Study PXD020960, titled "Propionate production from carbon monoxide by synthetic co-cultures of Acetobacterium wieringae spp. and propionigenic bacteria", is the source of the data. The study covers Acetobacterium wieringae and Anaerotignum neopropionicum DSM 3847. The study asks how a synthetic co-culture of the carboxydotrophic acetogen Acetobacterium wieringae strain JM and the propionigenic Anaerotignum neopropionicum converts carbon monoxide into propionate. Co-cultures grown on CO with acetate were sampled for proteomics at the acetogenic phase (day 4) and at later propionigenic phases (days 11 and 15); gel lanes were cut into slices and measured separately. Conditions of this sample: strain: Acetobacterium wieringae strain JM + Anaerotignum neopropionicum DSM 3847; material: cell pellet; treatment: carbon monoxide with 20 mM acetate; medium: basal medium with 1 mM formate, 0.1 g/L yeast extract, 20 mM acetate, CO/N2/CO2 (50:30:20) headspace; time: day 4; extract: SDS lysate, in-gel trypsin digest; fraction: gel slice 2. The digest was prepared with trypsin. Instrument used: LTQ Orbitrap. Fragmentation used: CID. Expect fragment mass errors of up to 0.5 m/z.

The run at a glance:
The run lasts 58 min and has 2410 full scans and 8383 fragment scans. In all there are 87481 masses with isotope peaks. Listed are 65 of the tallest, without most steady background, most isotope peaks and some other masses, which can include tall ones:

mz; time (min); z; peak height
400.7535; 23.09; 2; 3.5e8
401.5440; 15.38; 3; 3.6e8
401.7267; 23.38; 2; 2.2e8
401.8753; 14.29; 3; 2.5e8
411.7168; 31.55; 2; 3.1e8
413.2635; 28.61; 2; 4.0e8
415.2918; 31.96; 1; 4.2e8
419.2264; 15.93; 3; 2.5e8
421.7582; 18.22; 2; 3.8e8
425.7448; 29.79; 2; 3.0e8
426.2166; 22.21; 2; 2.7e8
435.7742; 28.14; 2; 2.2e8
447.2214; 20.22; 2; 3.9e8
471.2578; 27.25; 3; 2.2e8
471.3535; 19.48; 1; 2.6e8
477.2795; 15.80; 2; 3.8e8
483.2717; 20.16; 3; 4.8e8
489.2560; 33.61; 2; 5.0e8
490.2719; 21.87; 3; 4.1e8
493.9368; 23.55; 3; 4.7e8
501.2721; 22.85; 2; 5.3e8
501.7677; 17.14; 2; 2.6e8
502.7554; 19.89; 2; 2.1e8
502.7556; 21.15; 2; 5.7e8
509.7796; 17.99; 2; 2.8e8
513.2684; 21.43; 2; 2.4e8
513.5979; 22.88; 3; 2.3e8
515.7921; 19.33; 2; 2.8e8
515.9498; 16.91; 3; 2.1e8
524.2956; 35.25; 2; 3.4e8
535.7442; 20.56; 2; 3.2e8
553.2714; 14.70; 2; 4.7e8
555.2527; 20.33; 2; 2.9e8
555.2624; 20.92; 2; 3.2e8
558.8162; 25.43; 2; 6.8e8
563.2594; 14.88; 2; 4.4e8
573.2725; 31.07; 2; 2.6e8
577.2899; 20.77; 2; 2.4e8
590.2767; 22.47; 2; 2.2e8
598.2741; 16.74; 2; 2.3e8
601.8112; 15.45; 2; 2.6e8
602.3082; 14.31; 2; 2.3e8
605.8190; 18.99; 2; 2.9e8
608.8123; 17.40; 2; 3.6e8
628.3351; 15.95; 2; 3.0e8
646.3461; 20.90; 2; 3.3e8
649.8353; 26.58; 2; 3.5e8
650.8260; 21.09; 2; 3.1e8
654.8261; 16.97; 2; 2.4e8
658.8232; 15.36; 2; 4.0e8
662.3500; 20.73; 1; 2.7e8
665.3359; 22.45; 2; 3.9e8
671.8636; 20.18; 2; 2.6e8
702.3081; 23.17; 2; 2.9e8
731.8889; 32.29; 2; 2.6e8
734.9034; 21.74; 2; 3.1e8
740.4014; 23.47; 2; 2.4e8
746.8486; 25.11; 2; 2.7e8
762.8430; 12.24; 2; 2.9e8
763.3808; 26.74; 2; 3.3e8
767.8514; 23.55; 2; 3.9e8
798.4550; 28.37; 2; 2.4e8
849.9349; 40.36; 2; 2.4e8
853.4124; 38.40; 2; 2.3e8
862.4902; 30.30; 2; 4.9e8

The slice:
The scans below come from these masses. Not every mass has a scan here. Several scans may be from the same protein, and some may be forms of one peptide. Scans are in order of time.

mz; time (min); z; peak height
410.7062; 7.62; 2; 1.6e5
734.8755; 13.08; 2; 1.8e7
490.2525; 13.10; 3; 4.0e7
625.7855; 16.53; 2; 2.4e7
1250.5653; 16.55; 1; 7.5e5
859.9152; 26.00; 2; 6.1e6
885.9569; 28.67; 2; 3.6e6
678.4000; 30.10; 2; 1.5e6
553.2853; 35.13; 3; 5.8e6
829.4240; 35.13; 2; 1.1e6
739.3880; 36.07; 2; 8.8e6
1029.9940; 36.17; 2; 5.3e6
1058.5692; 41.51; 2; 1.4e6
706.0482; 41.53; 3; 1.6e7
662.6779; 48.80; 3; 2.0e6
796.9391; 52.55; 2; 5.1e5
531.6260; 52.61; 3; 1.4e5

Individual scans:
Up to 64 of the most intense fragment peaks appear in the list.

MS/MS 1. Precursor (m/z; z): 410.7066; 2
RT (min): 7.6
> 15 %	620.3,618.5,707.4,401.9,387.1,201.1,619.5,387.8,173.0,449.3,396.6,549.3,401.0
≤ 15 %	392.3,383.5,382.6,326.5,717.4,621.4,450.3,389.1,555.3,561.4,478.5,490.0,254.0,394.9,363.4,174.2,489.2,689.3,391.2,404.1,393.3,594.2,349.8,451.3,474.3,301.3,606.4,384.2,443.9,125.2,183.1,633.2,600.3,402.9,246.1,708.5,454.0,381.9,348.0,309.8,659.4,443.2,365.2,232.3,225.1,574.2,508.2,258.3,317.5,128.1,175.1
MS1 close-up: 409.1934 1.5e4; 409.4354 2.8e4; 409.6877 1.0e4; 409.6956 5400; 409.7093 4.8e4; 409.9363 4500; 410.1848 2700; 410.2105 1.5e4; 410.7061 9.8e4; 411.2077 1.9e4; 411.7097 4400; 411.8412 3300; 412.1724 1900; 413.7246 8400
Peptide call: ISAADSEK - 0.90
Protein: 4Fe-4S dicluster domain-containing protein (rsxC, A0A1F2PEX4)
Fragment ions: 620.3 (y6), 707.4 (y7), 401.9 (precursor-H2O^2), 201.1 (b2), 549.3 (y5), 621.4 (y6 13C), 363.4 (y3), 183.1 (b2-H2O), 708.5 (y7 13C)

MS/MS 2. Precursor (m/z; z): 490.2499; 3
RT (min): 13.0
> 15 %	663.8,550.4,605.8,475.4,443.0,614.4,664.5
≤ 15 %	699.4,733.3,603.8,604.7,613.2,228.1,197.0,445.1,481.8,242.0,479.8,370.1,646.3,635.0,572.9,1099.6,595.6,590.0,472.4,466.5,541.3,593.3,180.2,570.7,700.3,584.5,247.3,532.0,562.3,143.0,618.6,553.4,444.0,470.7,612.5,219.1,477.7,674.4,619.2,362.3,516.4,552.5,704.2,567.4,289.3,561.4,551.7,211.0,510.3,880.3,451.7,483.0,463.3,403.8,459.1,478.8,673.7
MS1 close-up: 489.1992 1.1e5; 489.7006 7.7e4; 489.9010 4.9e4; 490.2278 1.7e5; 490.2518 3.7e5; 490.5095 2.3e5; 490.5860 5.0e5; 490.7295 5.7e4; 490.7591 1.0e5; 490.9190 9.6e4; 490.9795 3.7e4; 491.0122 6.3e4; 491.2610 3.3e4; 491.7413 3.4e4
Peptide call: AAVQPTYDKYGQK - 0.90
Protein: 2,3-diketo-L-gulonate-binding periplasmic protein YiaO (yiaO_2, A0A136WDZ7, Anaerotignum neopropionicum)
Fragment ions: 663.8 (y11^2), 550.4 (y9^2), 443.0 (y11^3), 614.4 (y10^2), 699.4 (y12^2), 242.0 (b3), 370.1 (b4), 1099.6 (y9), 541.3 (y9-H2O^2)

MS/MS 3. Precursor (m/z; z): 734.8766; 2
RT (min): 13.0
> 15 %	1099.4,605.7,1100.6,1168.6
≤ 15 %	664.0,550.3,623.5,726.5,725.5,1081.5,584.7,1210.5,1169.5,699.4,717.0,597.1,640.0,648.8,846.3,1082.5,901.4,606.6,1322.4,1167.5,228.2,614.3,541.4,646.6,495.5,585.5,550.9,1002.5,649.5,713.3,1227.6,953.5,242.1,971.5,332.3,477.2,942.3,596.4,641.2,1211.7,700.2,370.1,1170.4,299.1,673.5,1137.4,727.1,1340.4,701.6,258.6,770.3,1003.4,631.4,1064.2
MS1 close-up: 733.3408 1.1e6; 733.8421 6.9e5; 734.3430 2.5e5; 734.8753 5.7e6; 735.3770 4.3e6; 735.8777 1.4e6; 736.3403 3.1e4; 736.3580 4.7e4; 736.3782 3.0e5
The same neutral mass as scan 2, in a different charge state and at about the same time. Recurring here: that scan's b4, y9, y9^2, y10^2, y11^2 and y12^2.
Peptide call: AAVQPTYDKYGQK - 0.99
Protein: 2,3-diketo-L-gulonate-binding periplasmic protein YiaO (yiaO_2, A0A136WDZ7, Anaerotignum neopropionicum)
Fragment ions: 1099.4 (y9), 605.7 (y10-H2O^2), 664.0 (y11^2), 550.3 (y9^2), 623.5 (y5), 1081.5 (y9-H2O), 1210.5 (y10-NH3), 699.4 (y12^2), 846.3 (b8), 901.4 (y7), 1322.4 (b12), 614.3 (y10^2), 1002.5 (y8), 713.3 (b7-H2O), 1227.6 (y10), 1211.7 (y10-NH3 13C), 370.1 (b4), 1137.4 (b10), 1003.4 (y8 13C)

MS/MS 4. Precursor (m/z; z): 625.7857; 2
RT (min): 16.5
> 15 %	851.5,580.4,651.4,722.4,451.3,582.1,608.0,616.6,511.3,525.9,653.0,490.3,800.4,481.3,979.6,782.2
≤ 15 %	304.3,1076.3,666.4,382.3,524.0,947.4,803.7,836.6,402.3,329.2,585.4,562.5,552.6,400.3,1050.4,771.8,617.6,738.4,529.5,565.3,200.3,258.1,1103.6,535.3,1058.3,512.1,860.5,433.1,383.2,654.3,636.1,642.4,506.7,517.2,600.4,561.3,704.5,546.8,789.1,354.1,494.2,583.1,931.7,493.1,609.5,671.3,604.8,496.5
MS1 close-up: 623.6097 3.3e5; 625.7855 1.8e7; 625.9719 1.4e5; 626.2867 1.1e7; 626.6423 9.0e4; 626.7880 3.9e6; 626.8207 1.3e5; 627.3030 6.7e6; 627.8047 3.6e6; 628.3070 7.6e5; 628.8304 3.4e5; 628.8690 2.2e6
Peptide call: EAAQEAAEFER - 0.99
Protein: 2,3-diketo-L-gulonate-binding periplasmic protein YiaO (yiaO_2, A0A136WDZ7, Anaerotignum neopropionicum)
Fragment ions: 851.5 (y7), 580.4 (y4), 651.4 (y5), 722.4 (y6), 451.3 (y3), 616.6 (precursor-H2O^2), 511.3 (b5-H2O), 525.9 (y9^2), 490.3 (y8^2), 800.4 (b8), 481.3 (y8-H2O^2), 979.6 (y8), 304.3 (y2), 382.3 (b4-H2O), 947.4 (b9), 552.6 (y10-H2O^2), 400.3 (b4), 1050.4 (y9), 1103.6 (y10-H2O), 512.1 (b5-H2O 13C), 654.3 (b7-NH3), 600.4 (b6), 561.3 (y10^2), 704.5 (y6-H2O), 671.3 (b7)

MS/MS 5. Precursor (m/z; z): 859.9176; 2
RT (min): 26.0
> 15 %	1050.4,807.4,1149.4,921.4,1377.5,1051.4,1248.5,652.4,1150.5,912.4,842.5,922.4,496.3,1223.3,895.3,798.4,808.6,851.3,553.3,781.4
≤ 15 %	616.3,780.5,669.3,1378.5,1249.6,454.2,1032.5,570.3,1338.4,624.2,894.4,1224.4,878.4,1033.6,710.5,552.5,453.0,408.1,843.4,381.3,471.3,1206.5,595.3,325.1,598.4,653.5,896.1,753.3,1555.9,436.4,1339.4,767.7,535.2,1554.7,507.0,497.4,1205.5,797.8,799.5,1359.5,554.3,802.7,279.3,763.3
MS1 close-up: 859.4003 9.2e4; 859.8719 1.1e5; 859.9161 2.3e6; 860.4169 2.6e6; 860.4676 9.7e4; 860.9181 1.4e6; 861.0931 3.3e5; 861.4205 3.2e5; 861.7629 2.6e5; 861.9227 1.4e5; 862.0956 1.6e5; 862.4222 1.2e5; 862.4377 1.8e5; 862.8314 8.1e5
Peptide call: ANGVEVVENPDVDSFK - 0.99
Protein: 2,3-diketo-L-gulonate-binding periplasmic protein YiaO (yiaO_2, A0A136WDZ7, Anaerotignum neopropionicum)
Fragment ions: 1050.4 (y9), 807.4 (y7), 1149.4 (y10), 921.4 (y8), 1377.5 (y12), 1051.4 (y9 13C), 1248.5 (y11), 652.4 (b7-NH3), 1150.5 (y10 13C), 912.4 (b9), 922.4 (y8 13C), 496.3 (y4), 1223.3 (b12), 895.3 (b9-NH3), 798.4 (b8), 808.6 (y7 13C), 553.3 (b6-NH3), 781.4 (b8-NH3), 780.5 (b8-H2O), 669.3 (b7), 1378.5 (y12 13C), 1249.6 (y11 13C), 454.2 (b5-NH3), 1032.5 (y9-H2O), 570.3 (b6), 1338.4 (b13), 894.4 (b9-H2O), 1224.4 (b12 13C), 1033.6 (y9-H2O 13C), 710.5 (y6), 453.0 (b5-H2O), 381.3 (y3), 471.3 (b5), 1206.5 (b12-NH3), 595.3 (y5), 325.1 (b4-NH3), 653.5 (b7-NH3 13C), 1555.9 (b15-H2O 13C), 1339.4 (b13 13C), 1554.7 (b15-H2O), 497.4 (y4 13C), 1205.5 (b12-H2O), 799.5 (b8 13C), 1359.5 (y12-H2O), 554.3 (b6-NH3 13C)

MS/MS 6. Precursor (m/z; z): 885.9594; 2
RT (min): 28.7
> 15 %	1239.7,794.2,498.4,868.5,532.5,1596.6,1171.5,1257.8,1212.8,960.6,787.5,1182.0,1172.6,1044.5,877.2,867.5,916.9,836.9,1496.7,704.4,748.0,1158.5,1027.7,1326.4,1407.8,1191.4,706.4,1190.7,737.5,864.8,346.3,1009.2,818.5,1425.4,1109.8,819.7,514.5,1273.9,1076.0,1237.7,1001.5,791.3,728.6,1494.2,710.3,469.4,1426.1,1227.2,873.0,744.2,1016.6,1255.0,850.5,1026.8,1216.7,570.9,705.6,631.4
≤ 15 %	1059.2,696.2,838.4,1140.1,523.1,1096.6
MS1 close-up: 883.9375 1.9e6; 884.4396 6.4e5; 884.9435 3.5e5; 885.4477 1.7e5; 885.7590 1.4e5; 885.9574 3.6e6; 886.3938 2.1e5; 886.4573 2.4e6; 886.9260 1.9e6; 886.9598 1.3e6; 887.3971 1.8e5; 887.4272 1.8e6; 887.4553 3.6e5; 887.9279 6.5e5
Peptide call: VDTVVVNGAEC[+57.0215]EPLLR - 0.99
Protein: 4Fe-4S dicluster domain-containing protein (rsxC, A0A1F2PEX4)
Fragment ions: 498.4 (y4), 1257.8 (y11), 787.5 (y6), 1044.5 (y9), 877.2 (precursor-H2O^2), 836.9 (y15^2), 1158.5 (y10), 728.6 (y13^2), 710.3 (b7-NH3), 570.9 (y10-H2O^2), 838.4 (b9-NH3), 523.1 (y9^2)

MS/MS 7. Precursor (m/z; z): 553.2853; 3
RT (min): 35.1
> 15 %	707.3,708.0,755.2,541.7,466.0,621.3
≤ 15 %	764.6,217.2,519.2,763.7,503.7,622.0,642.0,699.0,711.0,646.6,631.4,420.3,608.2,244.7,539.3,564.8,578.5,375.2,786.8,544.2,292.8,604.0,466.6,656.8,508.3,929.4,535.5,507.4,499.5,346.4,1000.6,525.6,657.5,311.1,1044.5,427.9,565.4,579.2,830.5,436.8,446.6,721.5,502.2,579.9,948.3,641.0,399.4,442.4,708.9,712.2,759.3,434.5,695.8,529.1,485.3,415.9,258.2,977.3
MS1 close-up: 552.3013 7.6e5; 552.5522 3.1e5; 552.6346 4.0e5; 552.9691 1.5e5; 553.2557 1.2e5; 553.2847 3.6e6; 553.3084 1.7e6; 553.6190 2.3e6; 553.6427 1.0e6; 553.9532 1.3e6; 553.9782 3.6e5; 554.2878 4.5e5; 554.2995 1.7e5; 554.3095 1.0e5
Peptide call: MLTALQAVMDHTQAK - 0.99
Protein: 4Fe-4S dicluster domain-containing protein (rsxC, A0A1F2PEX4)
Fragment ions: 707.3 (y13^2), 755.2 (y14-H2O^2 or y14-NH3^2), 621.3 (y11^2), 217.2 (a2), 763.7 (y14^2), 503.7 (y14-H2O^3), 564.8 (y10^2), 929.4 (y8), 1000.6 (y9), 830.5 (y7), 415.9 (y7^2)

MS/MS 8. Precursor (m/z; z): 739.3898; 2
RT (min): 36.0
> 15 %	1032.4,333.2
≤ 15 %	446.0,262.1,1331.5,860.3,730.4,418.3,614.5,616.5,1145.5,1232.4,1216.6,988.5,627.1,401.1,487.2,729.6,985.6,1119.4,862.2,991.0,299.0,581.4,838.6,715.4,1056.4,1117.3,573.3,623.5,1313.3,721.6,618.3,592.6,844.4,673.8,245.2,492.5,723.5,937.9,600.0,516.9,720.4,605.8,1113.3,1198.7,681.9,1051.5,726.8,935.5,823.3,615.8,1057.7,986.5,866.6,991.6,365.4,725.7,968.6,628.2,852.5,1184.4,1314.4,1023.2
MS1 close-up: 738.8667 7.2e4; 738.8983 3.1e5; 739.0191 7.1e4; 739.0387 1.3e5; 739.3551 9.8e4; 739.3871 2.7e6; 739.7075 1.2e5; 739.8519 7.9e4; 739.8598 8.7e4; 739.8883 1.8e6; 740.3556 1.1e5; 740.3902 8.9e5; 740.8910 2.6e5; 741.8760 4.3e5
Peptide call: FNALPEDVQVAFK - 0.95
Protein: 2,3-diketo-L-gulonate-binding periplasmic protein YiaO (yiaO_2, A0A136WDZ7, Anaerotignum neopropionicum)
Fragment ions: 1032.4 (y9), 333.2 (b3), 446.0 (b4), 262.1 (b2), 1331.5 (b12), 730.4 (precursor-H2O^2), 418.3 (a4), 1145.5 (y10), 1216.6 (y11), 573.3 (y10^2)

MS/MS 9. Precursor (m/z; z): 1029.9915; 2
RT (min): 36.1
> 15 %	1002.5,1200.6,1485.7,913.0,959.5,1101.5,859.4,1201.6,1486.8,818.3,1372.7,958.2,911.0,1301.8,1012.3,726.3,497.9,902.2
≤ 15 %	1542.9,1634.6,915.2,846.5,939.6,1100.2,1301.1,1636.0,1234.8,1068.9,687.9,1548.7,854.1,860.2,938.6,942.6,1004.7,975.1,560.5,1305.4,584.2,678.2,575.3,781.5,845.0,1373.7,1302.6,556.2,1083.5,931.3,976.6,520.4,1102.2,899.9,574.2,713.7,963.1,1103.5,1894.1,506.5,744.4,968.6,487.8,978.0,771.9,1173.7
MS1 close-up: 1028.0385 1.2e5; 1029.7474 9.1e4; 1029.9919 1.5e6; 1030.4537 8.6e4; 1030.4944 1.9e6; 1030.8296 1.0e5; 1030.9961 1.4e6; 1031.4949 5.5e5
Peptide call: unassigned

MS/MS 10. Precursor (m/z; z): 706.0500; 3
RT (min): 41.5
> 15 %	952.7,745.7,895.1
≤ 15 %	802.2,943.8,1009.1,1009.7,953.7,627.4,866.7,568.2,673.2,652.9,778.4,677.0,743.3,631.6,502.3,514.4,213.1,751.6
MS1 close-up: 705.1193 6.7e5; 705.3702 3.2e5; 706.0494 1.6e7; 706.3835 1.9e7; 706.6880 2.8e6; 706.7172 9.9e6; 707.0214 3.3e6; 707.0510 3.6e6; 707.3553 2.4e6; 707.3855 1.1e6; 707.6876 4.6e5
Peptide call: VLDGEIGQGLLDKFEGANLK - 0.99
Protein: 2,3-diketo-L-gulonate-binding periplasmic protein YiaO (yiaO_2, A0A136WDZ7, Anaerotignum neopropionicum)
Fragment ions: 952.7 (y18^2), 745.7 (y14^2), 895.1 (y17^2), 802.2 (y15^2), 943.8 (y18-H2O^2), 1009.1 (y19^2), 627.4 (b6), 866.7 (y16^2), 778.4 (y7), 502.3 (y5)

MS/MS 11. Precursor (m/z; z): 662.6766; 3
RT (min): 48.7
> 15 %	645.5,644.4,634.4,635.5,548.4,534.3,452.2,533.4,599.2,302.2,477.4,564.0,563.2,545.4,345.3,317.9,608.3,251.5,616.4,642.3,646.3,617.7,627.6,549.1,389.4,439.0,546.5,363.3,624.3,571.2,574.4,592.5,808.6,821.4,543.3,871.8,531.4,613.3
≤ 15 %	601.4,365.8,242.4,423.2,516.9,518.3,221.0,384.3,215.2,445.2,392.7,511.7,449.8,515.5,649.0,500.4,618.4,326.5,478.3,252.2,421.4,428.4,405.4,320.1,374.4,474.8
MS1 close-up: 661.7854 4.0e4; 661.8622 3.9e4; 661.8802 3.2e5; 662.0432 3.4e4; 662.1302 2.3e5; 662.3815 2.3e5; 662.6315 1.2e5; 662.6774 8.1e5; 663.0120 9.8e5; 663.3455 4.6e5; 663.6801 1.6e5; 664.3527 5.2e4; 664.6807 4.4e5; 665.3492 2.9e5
Peptide call: no confident match

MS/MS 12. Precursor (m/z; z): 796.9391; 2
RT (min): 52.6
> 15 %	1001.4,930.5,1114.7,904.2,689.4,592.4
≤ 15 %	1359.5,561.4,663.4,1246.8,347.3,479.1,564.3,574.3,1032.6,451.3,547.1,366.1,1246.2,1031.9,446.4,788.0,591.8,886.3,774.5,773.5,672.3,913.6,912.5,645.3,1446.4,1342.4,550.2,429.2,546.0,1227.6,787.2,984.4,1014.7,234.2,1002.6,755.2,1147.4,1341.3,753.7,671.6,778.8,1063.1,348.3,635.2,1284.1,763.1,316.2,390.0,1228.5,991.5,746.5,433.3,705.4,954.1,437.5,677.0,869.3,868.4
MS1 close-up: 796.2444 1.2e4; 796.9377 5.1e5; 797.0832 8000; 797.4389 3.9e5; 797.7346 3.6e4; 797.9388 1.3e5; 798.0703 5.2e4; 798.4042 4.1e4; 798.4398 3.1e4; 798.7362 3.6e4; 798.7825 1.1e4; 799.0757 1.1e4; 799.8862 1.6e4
Peptide call: YSDLIAQIQDVLSK - 0.90
Protein: 2,3-diketo-L-gulonate-binding periplasmic protein YiaO (yiaO_2, A0A136WDZ7, Anaerotignum neopropionicum)
Fragment ions: 1001.4 (y9), 930.5 (y8), 1114.7 (y10), 904.2 (b8), 689.4 (y6), 592.4 (b5), 1359.5 (b12), 561.4 (y5), 663.4 (b6), 1246.8 (b11), 347.3 (y3), 479.1 (b4), 564.3 (a5), 574.3 (b5-H2O), 1032.6 (b9), 451.3 (a4), 366.1 (b3), 446.4 (y4), 788.0 (precursor-H2O^2), 774.5 (b7-NH3), 773.5 (b7-H2O), 913.6 (y8-NH3), 912.5 (y8-H2O), 645.3 (b6-H2O), 429.2 (y4-NH3), 1227.6 (y11), 1014.7 (b9-H2O), 234.2 (y2), 1002.6 (y9 13C), 1147.4 (b10), 1228.5 (y11 13C)

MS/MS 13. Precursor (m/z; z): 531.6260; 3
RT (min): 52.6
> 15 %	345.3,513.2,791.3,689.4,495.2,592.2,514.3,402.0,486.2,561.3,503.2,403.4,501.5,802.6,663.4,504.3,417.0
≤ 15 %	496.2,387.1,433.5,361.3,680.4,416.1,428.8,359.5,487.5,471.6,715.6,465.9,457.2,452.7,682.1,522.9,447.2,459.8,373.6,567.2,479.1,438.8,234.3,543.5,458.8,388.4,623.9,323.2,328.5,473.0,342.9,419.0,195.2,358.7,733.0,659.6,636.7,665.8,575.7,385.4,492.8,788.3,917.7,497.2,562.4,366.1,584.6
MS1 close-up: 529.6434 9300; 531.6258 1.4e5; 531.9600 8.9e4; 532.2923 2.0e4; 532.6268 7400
Same neutral mass as scan 12, in a different charge state and at about the same time. The peaks in common include that scan's b3, b4, b5, b6, y2, y5 and y6.
Peptide call: YSDLIAQIQDVLSK - 0.99
Protein: 2,3-diketo-L-gulonate-binding periplasmic protein YiaO (yiaO_2, A0A136WDZ7, Anaerotignum neopropionicum)
Fragment ions: 345.3 (y6^2), 791.3 (b7), 689.4 (y6), 592.2 (b5), 402.0 (y7^2), 561.3 (y5), 501.5 (y9^2), 663.4 (b6), 680.4 (b12^2), 715.6 (y13^2), 465.9 (y8^2), 452.7 (b8^2), 479.1 (b4), 234.3 (y2), 623.9 (b11^2), 562.4 (y5 13C), 366.1 (b3)

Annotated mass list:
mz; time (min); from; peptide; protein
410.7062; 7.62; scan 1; ISAADSEK; rsxC
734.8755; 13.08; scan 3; AAVQPTYDKYGQK; 2,3-diketo-L-gulonate-binding periplasmic protein YiaO (A0A136WDZ7)
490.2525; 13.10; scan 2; AAVQPTYDKYGQK; 2,3-diketo-L-gulonate-binding periplasmic protein YiaO (A0A136WDZ7)
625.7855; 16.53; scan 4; EAAQEAAEFER; 2,3-diketo-L-gulonate-binding periplasmic protein YiaO (A0A136WDZ7)
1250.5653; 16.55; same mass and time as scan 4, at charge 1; EAAQEAAEFER; 2,3-diketo-L-gulonate-binding periplasmic protein YiaO (A0A136WDZ7)
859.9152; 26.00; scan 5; ANGVEVVENPDVDSFK; 2,3-diketo-L-gulonate-binding periplasmic protein YiaO (A0A136WDZ7)
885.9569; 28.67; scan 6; VDTVVVNGAEC[+57.0215]EPLLR; rsxC
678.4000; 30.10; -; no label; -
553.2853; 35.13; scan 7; MLTALQAVMDHTQAK; rsxC
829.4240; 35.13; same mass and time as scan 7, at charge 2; MLTALQAVMDHTQAK; rsxC
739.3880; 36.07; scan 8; FNALPEDVQVAFK; 2,3-diketo-L-gulonate-binding periplasmic protein YiaO (A0A136WDZ7)
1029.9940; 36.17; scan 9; no label; -
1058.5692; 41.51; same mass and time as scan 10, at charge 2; VLDGEIGQGLLDKFEGANLK; 2,3-diketo-L-gulonate-binding periplasmic protein YiaO (A0A136WDZ7)
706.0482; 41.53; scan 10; VLDGEIGQGLLDKFEGANLK; 2,3-diketo-L-gulonate-binding periplasmic protein YiaO (A0A136WDZ7)
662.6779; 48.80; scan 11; no label; -
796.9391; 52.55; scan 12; YSDLIAQIQDVLSK; 2,3-diketo-L-gulonate-binding periplasmic protein YiaO (A0A136WDZ7)
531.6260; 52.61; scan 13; YSDLIAQIQDVLSK; 2,3-diketo-L-gulonate-binding periplasmic protein YiaO (A0A136WDZ7)

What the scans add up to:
- Scans 1, 6 and 7: 3 peptides of 4Fe-4S dicluster domain-containing protein (rsxC, A0A1F2PEX4). These scans cover residues 32-47, 60-74 and 429-436 of its 441 residues.
- Scans 2, 3, 4, 5, 8, 10, 12 and 13: 6 peptides of 2,3-diketo-L-gulonate-binding periplasmic protein YiaO (yiaO_2, A0A136WDZ7, Anaerotignum neopropionicum). These scans cover residues 135-154, 261-284 and 300-342 of its 342 residues.